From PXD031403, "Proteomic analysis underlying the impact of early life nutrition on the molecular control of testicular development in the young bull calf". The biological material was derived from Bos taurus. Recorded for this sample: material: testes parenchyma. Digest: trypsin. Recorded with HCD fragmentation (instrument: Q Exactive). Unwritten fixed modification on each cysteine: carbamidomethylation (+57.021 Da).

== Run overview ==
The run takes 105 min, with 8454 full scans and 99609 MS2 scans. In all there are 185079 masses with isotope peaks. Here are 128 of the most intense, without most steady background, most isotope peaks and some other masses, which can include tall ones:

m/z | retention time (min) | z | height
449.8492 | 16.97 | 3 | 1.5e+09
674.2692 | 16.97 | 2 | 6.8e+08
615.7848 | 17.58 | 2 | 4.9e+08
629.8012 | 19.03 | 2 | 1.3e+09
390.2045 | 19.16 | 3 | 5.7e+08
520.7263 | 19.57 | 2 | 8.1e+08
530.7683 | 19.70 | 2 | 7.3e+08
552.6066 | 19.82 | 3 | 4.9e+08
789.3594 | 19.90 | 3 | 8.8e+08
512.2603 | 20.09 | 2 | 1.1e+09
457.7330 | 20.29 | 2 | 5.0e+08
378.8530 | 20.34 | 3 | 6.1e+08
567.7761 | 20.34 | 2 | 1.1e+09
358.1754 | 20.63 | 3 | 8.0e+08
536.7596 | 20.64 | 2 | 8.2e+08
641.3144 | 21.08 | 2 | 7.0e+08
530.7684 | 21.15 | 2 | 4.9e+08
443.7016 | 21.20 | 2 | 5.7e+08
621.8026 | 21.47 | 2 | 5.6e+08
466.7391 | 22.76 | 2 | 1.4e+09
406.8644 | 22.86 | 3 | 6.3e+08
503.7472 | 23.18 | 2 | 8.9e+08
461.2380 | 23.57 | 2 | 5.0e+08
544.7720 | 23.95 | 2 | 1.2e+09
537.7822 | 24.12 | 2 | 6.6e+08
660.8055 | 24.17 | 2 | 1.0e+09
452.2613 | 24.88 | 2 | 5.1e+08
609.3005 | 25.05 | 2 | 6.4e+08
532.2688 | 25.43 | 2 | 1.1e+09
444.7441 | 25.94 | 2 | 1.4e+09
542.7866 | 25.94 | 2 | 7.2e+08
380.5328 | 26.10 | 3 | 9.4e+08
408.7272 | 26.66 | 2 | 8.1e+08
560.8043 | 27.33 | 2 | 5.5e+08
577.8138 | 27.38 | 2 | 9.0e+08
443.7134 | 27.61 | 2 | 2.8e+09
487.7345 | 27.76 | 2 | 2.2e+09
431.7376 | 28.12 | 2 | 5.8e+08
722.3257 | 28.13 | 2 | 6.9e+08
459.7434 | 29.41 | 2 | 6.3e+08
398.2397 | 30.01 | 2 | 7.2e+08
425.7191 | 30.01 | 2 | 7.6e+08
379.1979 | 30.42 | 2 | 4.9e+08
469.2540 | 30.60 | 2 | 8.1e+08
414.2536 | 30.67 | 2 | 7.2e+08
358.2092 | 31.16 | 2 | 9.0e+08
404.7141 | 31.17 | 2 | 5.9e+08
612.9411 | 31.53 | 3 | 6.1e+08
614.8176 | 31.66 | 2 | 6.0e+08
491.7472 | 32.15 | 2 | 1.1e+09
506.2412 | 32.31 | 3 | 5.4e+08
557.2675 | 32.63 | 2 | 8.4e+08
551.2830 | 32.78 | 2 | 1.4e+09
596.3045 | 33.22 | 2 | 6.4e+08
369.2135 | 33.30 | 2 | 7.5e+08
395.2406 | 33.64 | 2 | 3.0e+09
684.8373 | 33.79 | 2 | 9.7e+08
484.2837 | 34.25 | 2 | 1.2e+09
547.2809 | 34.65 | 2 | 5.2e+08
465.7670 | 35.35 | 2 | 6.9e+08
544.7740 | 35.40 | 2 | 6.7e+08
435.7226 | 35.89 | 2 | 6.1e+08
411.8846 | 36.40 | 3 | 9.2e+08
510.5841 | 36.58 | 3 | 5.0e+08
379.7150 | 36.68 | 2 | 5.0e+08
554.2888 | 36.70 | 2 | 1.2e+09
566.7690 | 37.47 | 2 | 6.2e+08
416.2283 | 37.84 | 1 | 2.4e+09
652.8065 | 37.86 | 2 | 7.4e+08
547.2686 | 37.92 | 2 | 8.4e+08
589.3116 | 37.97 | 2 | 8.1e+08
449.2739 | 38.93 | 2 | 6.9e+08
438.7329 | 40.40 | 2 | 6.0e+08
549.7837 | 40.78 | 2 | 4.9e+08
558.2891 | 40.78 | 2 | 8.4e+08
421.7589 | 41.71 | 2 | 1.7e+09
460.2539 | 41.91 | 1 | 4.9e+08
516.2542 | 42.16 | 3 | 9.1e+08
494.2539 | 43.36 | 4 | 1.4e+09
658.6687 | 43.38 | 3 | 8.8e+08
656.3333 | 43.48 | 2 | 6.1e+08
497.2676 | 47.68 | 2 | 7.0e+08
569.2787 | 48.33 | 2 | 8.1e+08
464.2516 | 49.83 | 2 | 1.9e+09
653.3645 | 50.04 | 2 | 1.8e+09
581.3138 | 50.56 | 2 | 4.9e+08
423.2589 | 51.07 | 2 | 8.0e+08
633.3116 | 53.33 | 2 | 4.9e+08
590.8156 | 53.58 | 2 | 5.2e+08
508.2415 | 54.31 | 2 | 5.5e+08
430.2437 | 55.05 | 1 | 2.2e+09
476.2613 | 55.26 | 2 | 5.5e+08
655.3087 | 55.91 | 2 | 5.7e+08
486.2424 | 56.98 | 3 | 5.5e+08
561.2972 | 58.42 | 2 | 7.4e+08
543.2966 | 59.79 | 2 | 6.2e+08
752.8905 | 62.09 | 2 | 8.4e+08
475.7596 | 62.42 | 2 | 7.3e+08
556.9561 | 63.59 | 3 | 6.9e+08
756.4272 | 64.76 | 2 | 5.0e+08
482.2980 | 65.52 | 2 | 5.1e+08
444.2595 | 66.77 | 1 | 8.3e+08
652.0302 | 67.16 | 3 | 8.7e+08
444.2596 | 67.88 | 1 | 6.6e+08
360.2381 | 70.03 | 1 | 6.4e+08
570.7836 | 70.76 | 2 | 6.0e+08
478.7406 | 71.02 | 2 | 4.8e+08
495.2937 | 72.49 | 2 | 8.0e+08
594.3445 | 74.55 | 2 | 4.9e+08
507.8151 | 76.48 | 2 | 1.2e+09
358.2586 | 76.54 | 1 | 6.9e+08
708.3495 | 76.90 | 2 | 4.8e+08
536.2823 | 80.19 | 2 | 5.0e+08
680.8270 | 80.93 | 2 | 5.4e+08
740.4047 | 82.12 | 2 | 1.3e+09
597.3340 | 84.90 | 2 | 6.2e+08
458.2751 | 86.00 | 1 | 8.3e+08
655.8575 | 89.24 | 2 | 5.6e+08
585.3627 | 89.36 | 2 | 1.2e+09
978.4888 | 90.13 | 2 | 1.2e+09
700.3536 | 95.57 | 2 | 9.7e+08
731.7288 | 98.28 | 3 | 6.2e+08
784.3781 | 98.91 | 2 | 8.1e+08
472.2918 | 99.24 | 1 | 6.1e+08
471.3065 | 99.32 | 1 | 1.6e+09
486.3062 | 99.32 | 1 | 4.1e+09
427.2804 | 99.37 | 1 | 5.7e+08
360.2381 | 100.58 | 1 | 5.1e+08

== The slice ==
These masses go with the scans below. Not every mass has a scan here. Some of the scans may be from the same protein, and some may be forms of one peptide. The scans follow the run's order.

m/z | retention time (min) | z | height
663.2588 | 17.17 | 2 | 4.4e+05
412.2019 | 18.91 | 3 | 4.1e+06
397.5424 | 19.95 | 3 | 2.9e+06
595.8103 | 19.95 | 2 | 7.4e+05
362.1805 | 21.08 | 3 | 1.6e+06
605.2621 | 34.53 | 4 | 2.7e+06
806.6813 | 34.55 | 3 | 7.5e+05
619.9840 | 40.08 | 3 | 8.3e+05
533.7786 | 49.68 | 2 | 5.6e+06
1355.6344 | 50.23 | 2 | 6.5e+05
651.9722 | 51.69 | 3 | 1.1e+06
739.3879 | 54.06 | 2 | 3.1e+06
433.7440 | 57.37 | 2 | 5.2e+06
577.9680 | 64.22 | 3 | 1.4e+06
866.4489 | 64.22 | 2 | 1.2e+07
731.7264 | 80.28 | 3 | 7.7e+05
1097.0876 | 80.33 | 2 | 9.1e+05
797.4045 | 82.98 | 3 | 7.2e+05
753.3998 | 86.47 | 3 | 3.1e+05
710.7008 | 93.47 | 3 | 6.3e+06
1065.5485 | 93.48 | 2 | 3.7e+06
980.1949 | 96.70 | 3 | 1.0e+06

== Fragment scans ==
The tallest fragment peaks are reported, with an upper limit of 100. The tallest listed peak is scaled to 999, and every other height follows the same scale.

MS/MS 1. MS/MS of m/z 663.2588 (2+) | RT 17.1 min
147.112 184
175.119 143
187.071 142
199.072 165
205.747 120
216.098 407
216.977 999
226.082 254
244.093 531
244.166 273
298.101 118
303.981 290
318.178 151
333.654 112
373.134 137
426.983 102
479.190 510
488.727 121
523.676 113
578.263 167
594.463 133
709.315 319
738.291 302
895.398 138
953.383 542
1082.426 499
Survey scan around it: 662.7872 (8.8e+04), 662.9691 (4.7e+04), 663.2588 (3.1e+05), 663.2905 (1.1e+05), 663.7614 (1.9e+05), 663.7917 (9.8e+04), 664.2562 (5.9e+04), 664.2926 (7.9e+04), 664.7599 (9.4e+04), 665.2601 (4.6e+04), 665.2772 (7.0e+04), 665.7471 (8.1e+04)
Peptide call: NEESQCVCGN[Deamidated]K
Reliability: 0.98
Source protein: Pregnancy zone protein (LOC506828, F1MJK3)
Annotation:
| m/z | ion |
|---|---|
| 147.112 | y1 |
| 216.098 | a2 |
| 226.082 | b2-H2O |
| 244.093 | b2 |
| 373.134 | b3 |
| 479.190 | y4 |
| 578.263 | y5 |
| 738.291 | y6 |
| 953.383 | y8 |
| 1082.426 | y9 |

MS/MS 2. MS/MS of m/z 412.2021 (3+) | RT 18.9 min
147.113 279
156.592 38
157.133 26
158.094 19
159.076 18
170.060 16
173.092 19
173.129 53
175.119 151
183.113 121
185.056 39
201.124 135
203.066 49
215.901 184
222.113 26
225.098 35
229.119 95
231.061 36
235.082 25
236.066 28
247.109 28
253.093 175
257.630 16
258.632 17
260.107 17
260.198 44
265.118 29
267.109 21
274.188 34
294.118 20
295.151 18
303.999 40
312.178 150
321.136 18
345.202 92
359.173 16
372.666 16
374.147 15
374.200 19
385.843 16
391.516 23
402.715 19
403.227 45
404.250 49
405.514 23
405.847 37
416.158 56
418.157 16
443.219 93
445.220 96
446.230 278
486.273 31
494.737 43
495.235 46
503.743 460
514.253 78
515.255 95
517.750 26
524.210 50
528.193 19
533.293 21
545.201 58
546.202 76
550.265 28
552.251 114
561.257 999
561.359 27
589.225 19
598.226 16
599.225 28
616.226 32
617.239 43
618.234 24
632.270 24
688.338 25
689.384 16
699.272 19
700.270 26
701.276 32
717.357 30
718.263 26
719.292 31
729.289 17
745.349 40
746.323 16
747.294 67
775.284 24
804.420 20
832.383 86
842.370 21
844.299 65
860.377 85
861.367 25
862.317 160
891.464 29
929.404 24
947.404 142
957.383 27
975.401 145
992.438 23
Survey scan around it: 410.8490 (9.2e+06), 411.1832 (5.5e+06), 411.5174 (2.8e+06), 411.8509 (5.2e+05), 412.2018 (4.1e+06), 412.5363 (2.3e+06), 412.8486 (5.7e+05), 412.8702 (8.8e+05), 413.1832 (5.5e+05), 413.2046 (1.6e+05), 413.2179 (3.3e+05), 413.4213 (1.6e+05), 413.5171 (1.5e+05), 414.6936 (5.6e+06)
Peptide call: LDDSDREGSIK
Reliability: 0.99
Source protein: Interferon-induced protein with tetratricopeptide repeats 5 (IFIT5, Q17QZ9)
Annotation:
| m/z | ion |
|---|---|
| 147.113 | y1 |
| 185.056 | int(DS-H2O) |
| 201.124 | a2 |
| 203.066 | int(DS) |
| 229.119 | b2 |
| 231.061 | int(DD) |
| 260.198 | y2 |
| 345.202 | y6++ |
| 402.715 | y7++ |
| 404.250 | y4 |
| 446.230 | y8++ |
| 494.737 | y9-H2O++ |
| 495.235 | y9-NH3++ |
| 503.743 | y9++ |
| 528.193 | b5-H2O |
| 533.293 | y5 |
| 546.202 | b5 |
| 552.251 | y10-H2O++ |
| 561.257 | y10++ |
| 804.420 | y7 |
| 947.404 | a9 |
| 957.383 | b9-H2O |
| 975.401 | b9 |
Probably co-isolated: DHYEATAMHR (3+), giving y1 175.119, b2 253.093, y2 312.178, b3 416.158, y3 443.219, y4 514.253, b4 545.201

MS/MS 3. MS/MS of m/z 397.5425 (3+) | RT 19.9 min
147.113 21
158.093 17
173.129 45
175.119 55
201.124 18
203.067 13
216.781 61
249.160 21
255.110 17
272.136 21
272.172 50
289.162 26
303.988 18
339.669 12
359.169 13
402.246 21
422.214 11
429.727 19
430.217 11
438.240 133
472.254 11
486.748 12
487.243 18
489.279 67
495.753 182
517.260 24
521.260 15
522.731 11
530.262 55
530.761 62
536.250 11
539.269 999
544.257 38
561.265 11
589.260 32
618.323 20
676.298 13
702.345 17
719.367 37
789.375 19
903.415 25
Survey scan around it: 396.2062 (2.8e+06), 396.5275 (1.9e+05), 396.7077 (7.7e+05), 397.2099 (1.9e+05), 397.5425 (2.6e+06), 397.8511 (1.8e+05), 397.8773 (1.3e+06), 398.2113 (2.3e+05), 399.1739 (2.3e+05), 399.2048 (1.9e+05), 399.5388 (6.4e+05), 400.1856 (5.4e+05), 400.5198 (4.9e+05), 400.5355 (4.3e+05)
Peptide call: LSDRTESLNR
Reliability: 0.99
Source protein: Lymphocyte specific protein 1 (LSP1, A0AAA9S939)
Annotation:
| m/z | ion |
|---|---|
| 158.093 | y1-NH3 |
| 173.129 | a2 |
| 175.119 | y1 |
| 201.124 | b2 |
| 203.067 | int(SD) |
| 272.136 | y2-NH3 |
| 289.162 | y2 |
| 359.169 | int(SDR) |
| 402.246 | y3 |
| 429.727 | y7-NH3++ |
| 438.240 | y7++ |
| 472.254 | b4 |
| 486.748 | y8-H2O++ |
| 487.243 | y8-NH3++ |
| 489.279 | y4 |
| 495.753 | y8++ |
| 530.262 | y9-H2O++ |
| 530.761 | y9-H2O++ isotope |
| 539.269 | y9++ |
| 618.323 | y5 |
| 702.345 | b6 |
| 719.367 | y6 |
| 789.375 | b7 |

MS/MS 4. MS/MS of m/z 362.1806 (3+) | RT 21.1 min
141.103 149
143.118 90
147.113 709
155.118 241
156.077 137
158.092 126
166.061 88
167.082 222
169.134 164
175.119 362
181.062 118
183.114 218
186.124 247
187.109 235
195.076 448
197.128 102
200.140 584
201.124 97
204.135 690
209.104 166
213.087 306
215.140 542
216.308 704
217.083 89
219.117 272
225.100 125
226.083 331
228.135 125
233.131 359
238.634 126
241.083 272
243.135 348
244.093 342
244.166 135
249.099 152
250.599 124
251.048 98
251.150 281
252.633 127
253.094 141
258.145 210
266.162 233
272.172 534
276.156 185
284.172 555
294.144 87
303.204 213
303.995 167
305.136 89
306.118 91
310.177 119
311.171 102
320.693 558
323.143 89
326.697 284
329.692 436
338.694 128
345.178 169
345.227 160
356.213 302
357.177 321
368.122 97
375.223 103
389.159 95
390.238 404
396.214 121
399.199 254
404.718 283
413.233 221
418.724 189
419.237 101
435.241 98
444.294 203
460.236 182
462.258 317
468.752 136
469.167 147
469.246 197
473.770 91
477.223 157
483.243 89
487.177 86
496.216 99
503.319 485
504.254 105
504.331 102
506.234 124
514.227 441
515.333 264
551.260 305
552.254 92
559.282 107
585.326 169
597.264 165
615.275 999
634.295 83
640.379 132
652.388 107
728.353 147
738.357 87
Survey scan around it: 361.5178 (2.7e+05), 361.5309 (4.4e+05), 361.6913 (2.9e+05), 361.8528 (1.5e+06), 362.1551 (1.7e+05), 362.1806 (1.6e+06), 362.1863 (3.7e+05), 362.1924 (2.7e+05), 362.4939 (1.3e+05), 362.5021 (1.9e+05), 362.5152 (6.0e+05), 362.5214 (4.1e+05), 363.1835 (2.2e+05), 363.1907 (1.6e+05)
Peptide call: LENITDDHK
Reliability: 0.99
Source protein: Interferon-induced protein with tetratricopeptide repeats 5 (IFIT5, Q17QZ9)
Annotation:
| m/z | ion |
|---|---|
| 147.113 | y1 |
| 215.140 | a2 |
| 243.135 | b2 |
| 266.162 | y2-H2O |
| 284.172 | y2 |
| 357.177 | b3 |
| 368.122 | int(DDH) |
| 399.199 | y3 |
| 469.167 | int(TDDH) |
| 477.223 | y8-H2O++ |
| 496.216 | y4-H2O |
| 514.227 | y4 |
| 597.264 | y5-H2O |
| 615.275 | y5 |
| 728.353 | y6 |

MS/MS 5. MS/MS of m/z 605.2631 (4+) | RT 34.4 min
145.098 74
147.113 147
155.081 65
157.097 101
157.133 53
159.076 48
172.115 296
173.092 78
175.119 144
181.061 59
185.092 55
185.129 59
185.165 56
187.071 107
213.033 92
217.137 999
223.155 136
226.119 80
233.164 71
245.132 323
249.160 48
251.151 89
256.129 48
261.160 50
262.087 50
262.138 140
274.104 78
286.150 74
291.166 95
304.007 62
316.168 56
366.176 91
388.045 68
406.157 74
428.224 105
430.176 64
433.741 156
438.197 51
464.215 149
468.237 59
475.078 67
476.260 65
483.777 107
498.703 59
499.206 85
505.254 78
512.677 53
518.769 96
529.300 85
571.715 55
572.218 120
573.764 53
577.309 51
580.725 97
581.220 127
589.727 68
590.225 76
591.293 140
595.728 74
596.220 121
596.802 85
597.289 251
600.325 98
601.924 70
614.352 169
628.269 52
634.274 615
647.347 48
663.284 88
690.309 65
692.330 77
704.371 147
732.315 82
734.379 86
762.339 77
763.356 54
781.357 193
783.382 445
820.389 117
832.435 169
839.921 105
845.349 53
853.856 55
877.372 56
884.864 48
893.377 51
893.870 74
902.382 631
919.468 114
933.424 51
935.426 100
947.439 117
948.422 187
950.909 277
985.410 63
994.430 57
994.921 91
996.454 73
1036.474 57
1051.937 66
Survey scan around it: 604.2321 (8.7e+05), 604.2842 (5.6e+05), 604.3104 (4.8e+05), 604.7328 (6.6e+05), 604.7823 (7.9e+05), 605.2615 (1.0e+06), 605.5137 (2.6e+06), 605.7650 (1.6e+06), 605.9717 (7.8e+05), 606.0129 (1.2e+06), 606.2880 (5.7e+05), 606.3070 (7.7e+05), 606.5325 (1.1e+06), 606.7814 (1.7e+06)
Peptide call: MLADSPPQDHSCCSGALYHGSK
Reliability: 0.99
Source protein: Inter-alpha-trypsin inhibitor heavy chain 2 (ITIH2, A0AAA9RW75)
Annotation:
| m/z | ion |
|---|---|
| 147.113 | y1 |
| 217.137 | a2 |
| 245.132 | b2 |
| 274.104 | int(ADS) |
| 291.166 | y3 |
| 316.168 | b3 |
| 428.224 | y4 |
| 438.197 | int(PPQD) |
| 591.293 | y5 |
| 601.924 | y16+++ |
| 634.274 | y17+++ |
| 663.284 | y18+++ |
| 704.371 | y6 |
| 732.315 | y13++ |
| 832.435 | y8 |
| 845.349 | y15-NH3++ |
| 853.856 | y15++ |
| 893.377 | y16-H2O++ |
| 893.870 | y16-NH3++ |
| 902.382 | y16++ |
| 919.468 | y9 |
| 950.909 | y17++ |
| 985.410 | y18-H2O++ |
| 994.430 | y18++ |
| 1051.937 | y19++ |

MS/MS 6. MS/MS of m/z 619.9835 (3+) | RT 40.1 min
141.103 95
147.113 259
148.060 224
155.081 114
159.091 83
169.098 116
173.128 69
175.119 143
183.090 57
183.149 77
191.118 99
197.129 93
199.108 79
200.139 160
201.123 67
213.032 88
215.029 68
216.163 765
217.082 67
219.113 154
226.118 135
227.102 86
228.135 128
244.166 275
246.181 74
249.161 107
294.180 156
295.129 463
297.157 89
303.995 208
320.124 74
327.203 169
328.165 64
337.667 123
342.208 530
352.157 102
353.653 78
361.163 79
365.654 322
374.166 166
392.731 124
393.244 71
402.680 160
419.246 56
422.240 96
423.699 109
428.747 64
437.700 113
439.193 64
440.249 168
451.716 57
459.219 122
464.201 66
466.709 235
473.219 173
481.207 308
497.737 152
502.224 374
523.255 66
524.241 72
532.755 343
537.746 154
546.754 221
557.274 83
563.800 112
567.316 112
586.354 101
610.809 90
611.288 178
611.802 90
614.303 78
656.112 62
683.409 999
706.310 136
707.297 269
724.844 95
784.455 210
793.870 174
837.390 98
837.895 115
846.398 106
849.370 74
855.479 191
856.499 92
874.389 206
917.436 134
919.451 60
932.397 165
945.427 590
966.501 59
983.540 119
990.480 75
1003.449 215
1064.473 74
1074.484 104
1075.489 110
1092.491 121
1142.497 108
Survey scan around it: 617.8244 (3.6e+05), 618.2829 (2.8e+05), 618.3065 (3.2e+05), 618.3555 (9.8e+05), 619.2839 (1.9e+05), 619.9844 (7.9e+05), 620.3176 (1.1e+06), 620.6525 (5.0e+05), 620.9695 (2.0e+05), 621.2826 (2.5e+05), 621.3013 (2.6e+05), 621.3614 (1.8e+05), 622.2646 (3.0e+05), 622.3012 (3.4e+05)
Peptide call: VN[Deamidated]HEPEPAGAATPGATLPK
Reliability: 0.95
Source protein: Myc box-dependent-interacting protein 1 (BIN1, E1BNG8)
Annotation:
| m/z | ion |
|---|---|
| 147.113 | y1 |
| 226.118 | int(PAG) |
| 244.166 | y2 |
| 297.157 | int(PAGA) |
| 342.208 | y7++ |
| 352.157 | b3 |
| 392.731 | y8++ |
| 402.680 | b7++ |
| 419.246 | y9-H2O++ |
| 440.249 | int(PGATL) |
| 466.709 | b9++ |
| 481.207 | b4 |
| 502.224 | b10++ |
| 537.746 | b11++ |
| 567.316 | y13-H2O++ |
| 586.354 | y6 |
| 614.303 | parent-NH3+++ |
| 683.409 | y7 |
| 707.297 | b6 |
| 784.455 | y8 |
| 983.540 | y11 |
| 1003.449 | b10 |
| 1074.484 | b11 |
| 1075.489 | b11 isotope |

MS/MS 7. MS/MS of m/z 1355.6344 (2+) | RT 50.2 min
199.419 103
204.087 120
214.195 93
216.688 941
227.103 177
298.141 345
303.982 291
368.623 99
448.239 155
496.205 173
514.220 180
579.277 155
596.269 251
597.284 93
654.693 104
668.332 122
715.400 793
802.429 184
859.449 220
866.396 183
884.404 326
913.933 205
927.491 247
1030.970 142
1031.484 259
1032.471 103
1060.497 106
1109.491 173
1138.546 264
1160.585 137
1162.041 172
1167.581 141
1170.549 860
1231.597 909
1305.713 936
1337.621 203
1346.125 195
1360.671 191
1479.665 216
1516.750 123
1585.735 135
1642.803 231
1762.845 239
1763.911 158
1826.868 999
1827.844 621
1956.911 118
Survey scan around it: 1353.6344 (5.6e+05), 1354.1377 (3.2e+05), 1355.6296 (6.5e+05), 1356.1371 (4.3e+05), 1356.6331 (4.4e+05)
Peptide call: EGLAPEASEPSGPQEPM[Oxidation]QGSPGLAETK
Reliability: 0.90
Source protein: Lymphocyte specific protein 1 (LSP1, A0AAA9S939)
Annotation:
| m/z | ion |
|---|---|
| 227.103 | int(PE) |
| 298.141 | int(APE) |
| 448.239 | y4 |
| 579.277 | b6-H2O |
| 596.269 | int(PSGPQE) |
| 597.284 | b6 |
| 668.332 | b7 |
| 715.400 | y7 |
| 802.429 | y8 |
| 859.449 | y9 |
| 866.396 | b9-H2O |
| 884.404 | b9 |
| 913.933 | y18++ |
| 1138.546 | y23-CH4SO++ |
| 1162.041 | y23-NH3++ |
| 1170.549 | y23++ |
| 1231.597 | y12 |
| 1479.665 | b15 |
| 1585.735 | y15 |
| 1642.803 | y16 |
| 1826.868 | y18 |

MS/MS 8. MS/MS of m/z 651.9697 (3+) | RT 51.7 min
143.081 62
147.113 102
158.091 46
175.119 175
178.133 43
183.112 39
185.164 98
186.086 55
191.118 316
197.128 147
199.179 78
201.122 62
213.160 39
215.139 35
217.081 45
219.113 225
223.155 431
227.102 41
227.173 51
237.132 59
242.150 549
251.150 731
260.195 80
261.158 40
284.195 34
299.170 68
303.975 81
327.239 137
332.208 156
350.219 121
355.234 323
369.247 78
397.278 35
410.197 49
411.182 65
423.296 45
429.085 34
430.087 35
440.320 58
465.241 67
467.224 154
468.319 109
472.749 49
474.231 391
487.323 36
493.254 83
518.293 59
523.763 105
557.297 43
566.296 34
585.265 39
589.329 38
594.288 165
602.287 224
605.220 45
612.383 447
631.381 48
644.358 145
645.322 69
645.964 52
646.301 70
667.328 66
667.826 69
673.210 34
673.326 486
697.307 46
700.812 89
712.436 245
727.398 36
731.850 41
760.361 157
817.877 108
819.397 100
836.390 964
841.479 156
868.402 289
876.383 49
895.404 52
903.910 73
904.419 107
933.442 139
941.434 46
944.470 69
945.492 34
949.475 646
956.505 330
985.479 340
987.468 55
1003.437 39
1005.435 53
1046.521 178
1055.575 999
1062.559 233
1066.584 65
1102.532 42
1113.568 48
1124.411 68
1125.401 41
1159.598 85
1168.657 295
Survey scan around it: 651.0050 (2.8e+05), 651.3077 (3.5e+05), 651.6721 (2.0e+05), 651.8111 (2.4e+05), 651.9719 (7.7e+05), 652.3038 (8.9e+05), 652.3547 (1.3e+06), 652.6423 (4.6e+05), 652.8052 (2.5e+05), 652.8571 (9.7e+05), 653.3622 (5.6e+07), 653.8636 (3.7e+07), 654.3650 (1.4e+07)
Peptide call: no peptide assigned

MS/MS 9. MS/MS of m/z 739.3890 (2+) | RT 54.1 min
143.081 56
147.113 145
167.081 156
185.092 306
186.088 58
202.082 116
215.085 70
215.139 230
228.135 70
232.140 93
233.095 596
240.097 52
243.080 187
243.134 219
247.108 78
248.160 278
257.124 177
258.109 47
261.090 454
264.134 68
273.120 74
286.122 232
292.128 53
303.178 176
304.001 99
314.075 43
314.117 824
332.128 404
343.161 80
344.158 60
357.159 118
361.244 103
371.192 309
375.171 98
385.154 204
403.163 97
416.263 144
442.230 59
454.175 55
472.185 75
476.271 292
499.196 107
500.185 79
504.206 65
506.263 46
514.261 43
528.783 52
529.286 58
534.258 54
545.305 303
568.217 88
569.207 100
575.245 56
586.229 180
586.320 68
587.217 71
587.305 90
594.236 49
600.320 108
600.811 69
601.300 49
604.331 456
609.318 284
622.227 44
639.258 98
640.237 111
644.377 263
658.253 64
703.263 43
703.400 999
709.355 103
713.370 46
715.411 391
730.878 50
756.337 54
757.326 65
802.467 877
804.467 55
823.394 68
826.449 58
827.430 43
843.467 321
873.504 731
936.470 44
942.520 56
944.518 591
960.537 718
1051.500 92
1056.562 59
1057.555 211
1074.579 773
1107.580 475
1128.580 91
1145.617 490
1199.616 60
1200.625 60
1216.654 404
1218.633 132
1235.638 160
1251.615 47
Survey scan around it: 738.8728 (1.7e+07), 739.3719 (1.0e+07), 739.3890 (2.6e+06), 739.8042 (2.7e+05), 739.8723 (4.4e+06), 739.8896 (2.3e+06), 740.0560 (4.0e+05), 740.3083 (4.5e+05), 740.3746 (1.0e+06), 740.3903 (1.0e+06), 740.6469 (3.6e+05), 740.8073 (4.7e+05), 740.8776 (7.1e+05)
Peptide call: LEQYTQAVEIAGR
Reliability: 0.99
Source protein: Lymphocyte specific protein 1 (LSP1, A0AAA9S939)
Annotation:
| m/z | ion |
|---|---|
| 215.139 | a2 |
| 232.140 | y2 |
| 243.134 | b2 |
| 303.178 | y3 |
| 371.192 | b3 |
| 416.263 | y4 |
| 506.263 | a4 |
| 534.258 | b4 |
| 545.305 | y5 |
| 609.318 | y11-H2O++ |
| 644.377 | y6 |
| 715.411 | y7 |
| 730.878 | parent-NH3++ |
| 826.449 | y8-NH3 |
| 843.467 | y8 |
| 944.518 | y9 |
| 1107.580 | y10 |
| 1235.638 | y11 |
Probably co-isolated: EMAANSAVVQDITK (2+), giving y1 147.113, y2 248.160, b2 261.090, b3 332.128, y3 361.244, b4 403.163, y4 476.271, y5 604.331, y6 703.400, y7 802.467, y8 873.504, y9 960.537, y10 1074.579, y11 1145.617, y12 1216.654

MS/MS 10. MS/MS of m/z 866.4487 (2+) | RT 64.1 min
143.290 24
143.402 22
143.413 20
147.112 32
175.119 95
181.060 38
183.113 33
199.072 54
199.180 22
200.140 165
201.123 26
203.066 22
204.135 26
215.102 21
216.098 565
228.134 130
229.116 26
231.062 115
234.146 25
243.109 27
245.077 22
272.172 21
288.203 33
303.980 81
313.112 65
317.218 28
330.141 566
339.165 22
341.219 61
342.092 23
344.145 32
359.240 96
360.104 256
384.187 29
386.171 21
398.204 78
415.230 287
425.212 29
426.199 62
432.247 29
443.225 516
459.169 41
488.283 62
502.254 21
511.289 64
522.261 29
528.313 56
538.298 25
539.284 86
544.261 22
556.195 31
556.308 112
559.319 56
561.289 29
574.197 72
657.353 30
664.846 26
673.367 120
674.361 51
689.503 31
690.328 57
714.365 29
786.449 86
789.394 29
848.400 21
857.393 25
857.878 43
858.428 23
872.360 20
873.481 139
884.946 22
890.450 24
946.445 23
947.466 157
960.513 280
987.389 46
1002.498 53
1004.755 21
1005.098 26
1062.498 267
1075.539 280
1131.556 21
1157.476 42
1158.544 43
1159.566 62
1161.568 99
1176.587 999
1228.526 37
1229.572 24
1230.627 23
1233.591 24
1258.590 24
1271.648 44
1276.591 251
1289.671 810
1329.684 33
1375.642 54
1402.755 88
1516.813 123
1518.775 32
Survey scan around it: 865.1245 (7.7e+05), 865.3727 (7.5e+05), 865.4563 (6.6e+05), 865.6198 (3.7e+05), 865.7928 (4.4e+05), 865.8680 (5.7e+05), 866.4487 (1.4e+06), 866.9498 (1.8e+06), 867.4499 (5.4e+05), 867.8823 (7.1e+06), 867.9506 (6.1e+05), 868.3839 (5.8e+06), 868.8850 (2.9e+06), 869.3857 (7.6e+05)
Peptide call: SQNIITDSSLNAEAIR
Reliability: 0.99
Source protein: Spectrin beta chain (SPTBN1, A0A3Q1MXU7)
Annotation:
| m/z | ion |
|---|---|
| 175.119 | y1 |
| 183.113 | int(SL-H2O) |
| 199.072 | b2-NH3 |
| 200.140 | int(NI-CO) |
| 201.123 | int(SL) |
| 203.066 | int(DS) |
| 216.098 | b2 |
| 228.134 | int(NI) |
| 243.109 | int(QN) |
| 288.203 | y2 |
| 313.112 | b3-NH3 |
| 330.141 | b3 |
| 341.219 | int(NII) |
| 359.240 | y3 |
| 415.230 | a4 |
| 425.212 | b4-H2O |
| 426.199 | b4-NH3 |
| 443.225 | b4 |
| 488.283 | y4 |
| 528.313 | a5 |
| 538.298 | b5-H2O |
| 539.284 | b5-NH3 |
| 556.308 | b5 |
| 559.319 | y5 |
| 657.353 | b6 |
| 673.367 | y6 |
| 786.449 | y7 |
| 873.481 | y8 |
| 946.445 | b9 |
| 960.513 | y9 |
| 1075.539 | y10 |
| 1159.566 | y11-NH3 |
| 1176.587 | y11 |
| 1271.648 | y12-H2O |
| 1289.671 | y12 |
| 1402.755 | y13 |

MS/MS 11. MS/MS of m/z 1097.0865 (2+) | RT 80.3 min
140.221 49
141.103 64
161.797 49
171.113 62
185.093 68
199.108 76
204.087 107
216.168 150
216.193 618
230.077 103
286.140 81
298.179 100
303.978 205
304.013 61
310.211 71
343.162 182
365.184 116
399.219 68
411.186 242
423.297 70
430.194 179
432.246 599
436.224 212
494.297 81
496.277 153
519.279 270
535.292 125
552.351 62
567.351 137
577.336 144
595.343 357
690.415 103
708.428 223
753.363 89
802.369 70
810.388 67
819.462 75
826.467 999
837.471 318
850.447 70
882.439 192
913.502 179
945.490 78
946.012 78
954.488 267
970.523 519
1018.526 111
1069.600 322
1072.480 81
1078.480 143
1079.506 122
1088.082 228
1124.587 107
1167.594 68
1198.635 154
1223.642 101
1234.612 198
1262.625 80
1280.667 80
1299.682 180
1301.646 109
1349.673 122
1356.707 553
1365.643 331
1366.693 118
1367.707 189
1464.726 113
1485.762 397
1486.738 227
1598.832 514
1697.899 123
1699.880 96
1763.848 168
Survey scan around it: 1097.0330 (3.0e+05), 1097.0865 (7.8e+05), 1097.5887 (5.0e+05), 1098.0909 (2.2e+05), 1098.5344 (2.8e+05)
Peptide call: TPSPLVLEGTEVGSPPLSPSTK
Reliability: 0.99
Source protein: Lymphocyte specific protein 1 (LSP1, A0AAA9S939)
Annotation:
| m/z | ion |
|---|---|
| 171.113 | a2 |
| 185.093 | int(PS) |
| 199.108 | b2 |
| 286.140 | b3 |
| 298.179 | int(SPL) |
| 310.211 | int(PLV) |
| 365.184 | b4-H2O |
| 423.297 | int(PLVL) |
| 432.246 | y4 |
| 494.297 | int(PSPLV) |
| 496.277 | b5 |
| 519.279 | y5 |
| 567.351 | a6 |
| 577.336 | b6-H2O |
| 595.343 | b6 |
| 690.415 | b7-H2O |
| 708.428 | b7 |
| 819.462 | b8-H2O |
| 826.467 | y8 |
| 837.471 | b8 |
| 913.502 | y9 |
| 946.012 | y19-NH3++ |
| 970.523 | y10 |
| 1069.600 | y11 |
| 1088.082 | parent-H2O++ |
| 1124.587 | b11 |
| 1198.635 | y12 |
| 1280.667 | b13 |
| 1299.682 | y13 |
| 1356.707 | y14 |
| 1367.707 | b14 |
| 1598.832 | y16 |
| 1697.899 | y17 |
Probably co-isolated: NDLSPTTVMSEGAQNIVAAM[Oxidation]K (2+), giving b2 230.077, b3 343.162, b4 430.194, y4 436.224, y5 535.292, y12 1234.612, y14 1464.726

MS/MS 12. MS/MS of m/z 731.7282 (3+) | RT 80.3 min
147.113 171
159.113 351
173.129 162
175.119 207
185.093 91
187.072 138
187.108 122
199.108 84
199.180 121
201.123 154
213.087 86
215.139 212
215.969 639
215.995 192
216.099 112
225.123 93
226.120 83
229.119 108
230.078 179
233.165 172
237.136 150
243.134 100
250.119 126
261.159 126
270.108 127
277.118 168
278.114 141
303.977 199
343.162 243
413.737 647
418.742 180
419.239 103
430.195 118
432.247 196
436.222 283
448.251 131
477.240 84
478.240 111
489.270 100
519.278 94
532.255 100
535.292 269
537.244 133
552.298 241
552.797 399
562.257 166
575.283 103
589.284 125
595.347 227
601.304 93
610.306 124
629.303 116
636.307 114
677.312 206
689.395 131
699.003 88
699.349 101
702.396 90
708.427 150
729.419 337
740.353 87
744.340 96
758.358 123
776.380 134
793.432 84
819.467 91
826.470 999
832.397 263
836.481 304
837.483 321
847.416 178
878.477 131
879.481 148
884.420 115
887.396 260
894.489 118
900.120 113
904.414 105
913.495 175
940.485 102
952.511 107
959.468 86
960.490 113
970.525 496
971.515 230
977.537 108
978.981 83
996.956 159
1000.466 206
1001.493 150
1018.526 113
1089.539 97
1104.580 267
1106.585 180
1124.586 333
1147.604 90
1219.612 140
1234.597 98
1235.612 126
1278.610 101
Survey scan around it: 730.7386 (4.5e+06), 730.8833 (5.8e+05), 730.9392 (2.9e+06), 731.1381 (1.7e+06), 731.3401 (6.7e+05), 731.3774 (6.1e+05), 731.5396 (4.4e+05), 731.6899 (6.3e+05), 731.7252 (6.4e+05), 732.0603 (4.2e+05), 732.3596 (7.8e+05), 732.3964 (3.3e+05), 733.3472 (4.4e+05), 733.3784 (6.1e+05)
Same neutral mass as scan 11, at another charge and at about the same time. Shared peaks include that scan's b7, b8, b11, y4, y5, y8, y9 and y10.
Peptide call: TPSPLVLEGTEVGSPPLSPSTK
Reliability: 0.99
Source protein: Lymphocyte specific protein 1 (LSP1, A0AAA9S939)
Annotation:
| m/z | ion |
|---|---|
| 147.113 | y1 |
| 199.108 | b2 |
| 413.737 | y8++ |
| 432.247 | y4 |
| 448.251 | y9-H2O++ |
| 519.278 | y5 |
| 535.292 | y11++ |
| 595.347 | b6 |
| 708.427 | b7 |
| 729.419 | y7 |
| 819.467 | b8-H2O |
| 826.470 | y8 |
| 837.483 | b8 |
| 894.489 | b9 |
| 913.495 | y9 |
| 952.511 | y10-H2O |
| 970.525 | y10 |
| 977.537 | b10-H2O |
| 1106.585 | b11-H2O |
| 1124.586 | b11 |

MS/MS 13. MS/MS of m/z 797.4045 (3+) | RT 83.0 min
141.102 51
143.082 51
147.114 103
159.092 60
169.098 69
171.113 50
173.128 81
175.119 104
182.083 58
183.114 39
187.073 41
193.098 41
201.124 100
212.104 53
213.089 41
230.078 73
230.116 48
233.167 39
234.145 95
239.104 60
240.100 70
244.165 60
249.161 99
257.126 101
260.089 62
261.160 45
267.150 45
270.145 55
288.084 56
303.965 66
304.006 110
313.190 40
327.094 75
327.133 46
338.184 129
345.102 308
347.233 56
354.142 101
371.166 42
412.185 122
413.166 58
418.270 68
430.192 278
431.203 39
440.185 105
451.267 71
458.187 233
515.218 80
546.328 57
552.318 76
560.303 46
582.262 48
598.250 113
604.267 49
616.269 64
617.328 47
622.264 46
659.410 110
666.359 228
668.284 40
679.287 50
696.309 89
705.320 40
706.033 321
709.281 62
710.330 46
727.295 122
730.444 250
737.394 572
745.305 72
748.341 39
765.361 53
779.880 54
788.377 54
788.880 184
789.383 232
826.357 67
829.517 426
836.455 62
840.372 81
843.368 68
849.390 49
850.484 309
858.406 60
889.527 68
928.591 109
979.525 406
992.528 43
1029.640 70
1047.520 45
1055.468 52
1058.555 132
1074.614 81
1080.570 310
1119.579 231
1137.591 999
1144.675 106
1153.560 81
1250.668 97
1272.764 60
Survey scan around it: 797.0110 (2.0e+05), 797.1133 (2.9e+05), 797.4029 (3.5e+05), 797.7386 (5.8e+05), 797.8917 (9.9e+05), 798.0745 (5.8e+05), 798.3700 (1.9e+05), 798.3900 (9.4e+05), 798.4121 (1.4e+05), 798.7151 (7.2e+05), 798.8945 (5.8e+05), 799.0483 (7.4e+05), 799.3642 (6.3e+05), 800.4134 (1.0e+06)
Peptide call: QQNPNGGFSSTQDTVVALQALSK
Reliability: 0.99
Source protein: Pregnancy zone protein (LOC506828, F1MJK3)
Annotation:
| m/z | ion |
|---|---|
| 147.114 | y1 |
| 201.124 | y4-NH3++ |
| 234.145 | y2 |
| 240.100 | b2-NH3 |
| 257.126 | b2 |
| 313.190 | int(ALQ) |
| 347.233 | y3 |
| 354.142 | b3-NH3 |
| 371.166 | b3 |
| 418.270 | y4 |
| 546.328 | y5 |
| 582.262 | b5 |
| 622.264 | b6-NH3 |
| 659.410 | y6 |
| 679.287 | b7-NH3 |
| 696.309 | b7 |
| 730.444 | y7 |
| 826.357 | b8-NH3 |
| 829.517 | y8 |
| 843.368 | b8 |
| 928.591 | y9 |
| 1029.640 | y10 |
| 1058.555 | y21-H2O++ |
| 1144.675 | y11 |
Probably co-isolated: GGDDLGTEIANTLYR (2+), giving y1 175.119, b3 230.078, y2 338.184, y3 451.267, b5 458.187, y4 552.318, y5 666.359, y6 737.394, b8 745.305, y7 850.484, y8 979.525, y9 1080.570, y10 1137.591

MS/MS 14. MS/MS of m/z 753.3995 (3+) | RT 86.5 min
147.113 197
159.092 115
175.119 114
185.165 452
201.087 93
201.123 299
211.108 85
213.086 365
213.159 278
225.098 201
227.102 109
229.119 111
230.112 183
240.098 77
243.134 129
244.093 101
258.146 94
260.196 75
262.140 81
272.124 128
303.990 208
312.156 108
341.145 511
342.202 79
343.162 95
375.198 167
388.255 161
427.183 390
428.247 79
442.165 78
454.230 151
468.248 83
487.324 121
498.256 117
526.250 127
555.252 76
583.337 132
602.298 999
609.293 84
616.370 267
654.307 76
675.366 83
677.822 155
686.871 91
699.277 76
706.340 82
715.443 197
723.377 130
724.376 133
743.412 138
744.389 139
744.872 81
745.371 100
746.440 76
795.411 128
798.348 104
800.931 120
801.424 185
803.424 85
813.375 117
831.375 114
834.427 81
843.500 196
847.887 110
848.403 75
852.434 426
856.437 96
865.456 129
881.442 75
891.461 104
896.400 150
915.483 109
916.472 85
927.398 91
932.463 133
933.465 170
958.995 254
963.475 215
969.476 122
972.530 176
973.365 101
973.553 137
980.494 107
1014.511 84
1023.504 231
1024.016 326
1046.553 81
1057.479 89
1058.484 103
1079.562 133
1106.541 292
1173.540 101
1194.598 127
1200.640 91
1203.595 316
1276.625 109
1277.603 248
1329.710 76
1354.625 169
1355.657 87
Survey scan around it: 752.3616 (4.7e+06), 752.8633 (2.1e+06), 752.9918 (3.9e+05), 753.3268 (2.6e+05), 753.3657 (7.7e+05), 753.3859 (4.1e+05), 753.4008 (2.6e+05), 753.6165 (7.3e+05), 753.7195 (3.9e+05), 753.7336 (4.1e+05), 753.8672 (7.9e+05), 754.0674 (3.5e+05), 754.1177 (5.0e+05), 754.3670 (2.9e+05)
Peptide call: VIESTQDLGNDLAGVMALQRK
Reliability: 0.90
Source protein: Spectrin beta chain (SPTBN1, A0A3Q1MXU7)
Annotation:
| m/z | ion |
|---|---|
| 147.113 | y1 |
| 185.165 | a2 |
| 213.159 | b2 |
| 342.202 | b3 |
| 686.871 | y13++ |
| 743.412 | y14++ |
| 746.440 | y6 |
| 800.931 | y15++ |
| 856.437 | y16-NH3++ |
| 915.483 | y17++ |
| 958.995 | y18++ |
| 973.553 | y9 |
| 1014.511 | y19-H2O++ |
| 1023.504 | y19++ |
Probably co-isolated: EAALTSEEVGADLEQVEVLQK (3+), giving b2 201.087, b3 272.124, y3 388.255, y4 487.324, y5 616.370, b8 831.375, y8 972.530, y10 1200.640

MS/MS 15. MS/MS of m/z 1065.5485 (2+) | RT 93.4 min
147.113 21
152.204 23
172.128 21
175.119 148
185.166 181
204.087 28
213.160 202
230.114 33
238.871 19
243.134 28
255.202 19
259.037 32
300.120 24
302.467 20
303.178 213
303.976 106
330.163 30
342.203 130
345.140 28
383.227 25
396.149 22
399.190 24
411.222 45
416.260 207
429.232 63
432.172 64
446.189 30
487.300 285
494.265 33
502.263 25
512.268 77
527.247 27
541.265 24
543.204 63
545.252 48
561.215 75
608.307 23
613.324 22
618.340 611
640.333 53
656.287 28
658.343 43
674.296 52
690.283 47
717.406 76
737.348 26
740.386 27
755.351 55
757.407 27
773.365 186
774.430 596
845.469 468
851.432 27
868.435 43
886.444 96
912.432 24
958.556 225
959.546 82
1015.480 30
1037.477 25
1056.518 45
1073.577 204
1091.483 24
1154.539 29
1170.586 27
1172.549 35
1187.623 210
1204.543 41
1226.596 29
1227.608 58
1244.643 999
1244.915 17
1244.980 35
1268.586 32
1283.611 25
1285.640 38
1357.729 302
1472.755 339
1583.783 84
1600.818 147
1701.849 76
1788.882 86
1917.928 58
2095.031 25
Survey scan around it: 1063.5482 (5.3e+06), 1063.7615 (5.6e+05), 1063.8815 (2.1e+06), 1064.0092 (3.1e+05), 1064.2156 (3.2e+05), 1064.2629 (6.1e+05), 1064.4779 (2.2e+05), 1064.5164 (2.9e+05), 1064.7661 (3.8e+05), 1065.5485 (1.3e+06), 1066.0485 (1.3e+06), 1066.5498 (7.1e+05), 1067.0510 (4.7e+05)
Compared with scan 14, the neutral mass is about 128.09 Da lighter. Shared peaks include that scan's b2 and b3. Moved by the same mass, divided by the ion's charge: scan 14's y6 to 618.340 (y5 here), y9 to 845.469 (y8 here), y17++ to 851.432 (y16++ here).
Peptide call: VIESTQDLGNDLAGVMALQR
Reliability: 0.99
Source protein: Spectrin beta chain (SPTBN1, A0A3Q1MXU7)
Annotation:
| m/z | ion |
|---|---|
| 175.119 | y1 |
| 185.166 | a2 |
| 213.160 | b2 |
| 230.114 | int(TQ) |
| 243.134 | int(IE) |
| 303.178 | y2 |
| 342.203 | b3 |
| 345.140 | int(TQD) |
| 411.222 | b4-H2O |
| 416.260 | y3 |
| 429.232 | b4 |
| 432.172 | int(STQD) |
| 446.189 | int(ESTQ) |
| 487.300 | y4 |
| 512.268 | b5-H2O |
| 618.340 | y5 |
| 640.333 | b6-H2O |
| 658.343 | b6 |
| 717.406 | y6 |
| 755.351 | b7-H2O |
| 757.407 | y7-NH3 |
| 773.365 | b7 |
| 774.430 | y7 |
| 845.469 | y8 |
| 851.432 | y16++ |
| 868.435 | b8-H2O |
| 886.444 | b8 |
| 958.556 | y9 |
| 1073.577 | y10 |
| 1154.539 | b11-H2O |
| 1170.586 | y11-NH3 |
| 1172.549 | b11 |
| 1187.623 | y11 |
| 1227.608 | y12-NH3 |
| 1244.643 | y12 |
| 1268.586 | b12-NH3 |
| 1285.640 | b12 |
| 1357.729 | y13 |
| 1472.755 | y14 |
| 1583.783 | y15-NH3 |
| 1600.818 | y15 |
| 1701.849 | y16 |
| 1788.882 | y17 |
| 1917.928 | y18 |

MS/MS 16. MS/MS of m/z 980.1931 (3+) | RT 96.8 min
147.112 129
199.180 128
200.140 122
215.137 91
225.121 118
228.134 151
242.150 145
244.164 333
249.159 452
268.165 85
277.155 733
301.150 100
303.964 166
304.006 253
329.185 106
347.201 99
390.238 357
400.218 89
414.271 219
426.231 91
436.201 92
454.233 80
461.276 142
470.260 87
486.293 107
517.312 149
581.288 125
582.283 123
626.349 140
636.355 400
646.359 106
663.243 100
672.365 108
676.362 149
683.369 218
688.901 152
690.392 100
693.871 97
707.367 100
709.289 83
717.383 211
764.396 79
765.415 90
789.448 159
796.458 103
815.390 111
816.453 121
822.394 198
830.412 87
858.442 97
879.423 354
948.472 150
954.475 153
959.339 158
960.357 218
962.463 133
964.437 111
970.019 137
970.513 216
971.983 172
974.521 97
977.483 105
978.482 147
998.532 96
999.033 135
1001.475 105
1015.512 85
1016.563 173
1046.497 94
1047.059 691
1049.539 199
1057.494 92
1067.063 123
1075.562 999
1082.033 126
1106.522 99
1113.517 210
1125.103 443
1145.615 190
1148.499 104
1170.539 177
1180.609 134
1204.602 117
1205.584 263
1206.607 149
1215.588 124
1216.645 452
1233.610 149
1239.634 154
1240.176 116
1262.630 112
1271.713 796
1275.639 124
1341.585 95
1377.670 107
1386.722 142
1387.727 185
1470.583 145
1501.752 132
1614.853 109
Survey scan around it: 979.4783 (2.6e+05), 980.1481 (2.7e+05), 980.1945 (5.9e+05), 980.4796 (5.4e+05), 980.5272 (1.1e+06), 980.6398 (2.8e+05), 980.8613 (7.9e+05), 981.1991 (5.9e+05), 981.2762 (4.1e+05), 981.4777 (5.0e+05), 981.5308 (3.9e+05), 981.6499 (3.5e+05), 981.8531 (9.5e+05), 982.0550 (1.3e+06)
Peptide call: YIIATQVGPGPQVLDDPGAHLLGPDGLPK
Reliability: 0.99
Source protein: Diphosphomevalonate decarboxylase (MVD, Q0P570)
Annotation:
| m/z | ion |
|---|---|
| 147.112 | y1 |
| 200.140 | int(QV-CO) |
| 228.134 | int(QV) |
| 244.164 | y2 |
| 249.159 | a2 |
| 268.165 | int(LGP) |
| 277.155 | b2 |
| 301.150 | int(ATQ) |
| 390.238 | b3 |
| 400.218 | int(ATQV) |
| 414.271 | y4 |
| 461.276 | b4 |
| 626.349 | y6 |
| 636.355 | y13++ |
| 672.365 | b6-H2O |
| 683.369 | y7 |
| 690.392 | b6 |
| 693.871 | y14++ |
| 789.448 | b7 |
| 796.458 | y8 |
| 970.019 | y19++ |
| 970.513 | y19++ isotope |
| 974.521 | parent-NH3+++ |
| 998.532 | y20++ |
| 999.033 | y20++ isotope |
| 1015.512 | b20++ |
| 1047.059 | y21++ |
| 1067.063 | y22-NH3++ |
| 1075.562 | y22++ |
| 1125.103 | y23++ |
| 1180.609 | y24-NH3++ |
| 1239.634 | y25++ |
| 1271.713 | y13 |
| 1386.722 | y14 |
| 1387.727 | b28-H2O++ |
| 1501.752 | y15 |
| 1614.853 | y16 |

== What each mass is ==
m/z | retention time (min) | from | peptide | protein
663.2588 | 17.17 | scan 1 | NEESQCVCGN[Deamidated]K | Pregnancy zone protein (F1MJK3)
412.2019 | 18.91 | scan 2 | LDDSDREGSIK | IFIT5
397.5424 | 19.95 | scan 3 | LSDRTESLNR | LSP1
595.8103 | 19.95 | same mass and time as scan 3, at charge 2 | LSDRTESLNR | LSP1
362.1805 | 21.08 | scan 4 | LENITDDHK | IFIT5
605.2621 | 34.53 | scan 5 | MLADSPPQDHSCCSGALYHGSK | ITIH2
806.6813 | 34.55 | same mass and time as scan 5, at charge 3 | MLADSPPQDHSCCSGALYHGSK | ITIH2
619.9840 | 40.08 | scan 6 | VN[Deamidated]HEPEPAGAATPGATLPK | BIN1
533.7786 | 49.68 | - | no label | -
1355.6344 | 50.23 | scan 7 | EGLAPEASEPSGPQEPM[Oxidation]QGSPGLAETK | LSP1
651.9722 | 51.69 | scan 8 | no label | -
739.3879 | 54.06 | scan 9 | LEQYTQAVEIAGR | LSP1
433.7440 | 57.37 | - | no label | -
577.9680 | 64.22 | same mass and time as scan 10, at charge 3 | SQNIITDSSLNAEAIR | SPTBN1
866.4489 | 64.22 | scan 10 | SQNIITDSSLNAEAIR | SPTBN1
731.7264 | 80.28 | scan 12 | TPSPLVLEGTEVGSPPLSPSTK | LSP1
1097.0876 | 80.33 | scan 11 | TPSPLVLEGTEVGSPPLSPSTK | LSP1
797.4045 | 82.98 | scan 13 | QQNPNGGFSSTQDTVVALQALSK | Pregnancy zone protein (F1MJK3)
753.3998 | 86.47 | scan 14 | VIESTQDLGNDLAGVMALQRK | SPTBN1
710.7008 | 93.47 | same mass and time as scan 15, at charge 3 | VIESTQDLGNDLAGVMALQR | SPTBN1
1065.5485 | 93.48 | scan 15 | VIESTQDLGNDLAGVMALQR | SPTBN1
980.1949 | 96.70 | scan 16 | YIIATQVGPGPQVLDDPGAHLLGPDGLPK | MVD

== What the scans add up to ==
- Scans 1 and 13: 2 peptides of Pregnancy zone protein (LOC506828, F1MJK3). These scans cover residues 857-867 and 1255-1277 of its 1491 residues.
- Scans 2 and 4: 2 peptides of Interferon-induced protein with tetratricopeptide repeats 5 (IFIT5, Q17QZ9). These scans cover residues 187-197 and 367-375 of its 482 residues.
- Scans 3, 7, 9, 11 and 12: 4 peptides of Lymphocyte specific protein 1 (LSP1, A0AAA9S939). These scans cover residues 331-357, 371-402 and 426-438 of its 534 residues.
- Scans 10, 14 and 15: 3 peptides of Spectrin beta chain (SPTBN1, A0A3Q1MXU7). These scans cover residues 977-997 and 1548-1563 of its 2363 residues.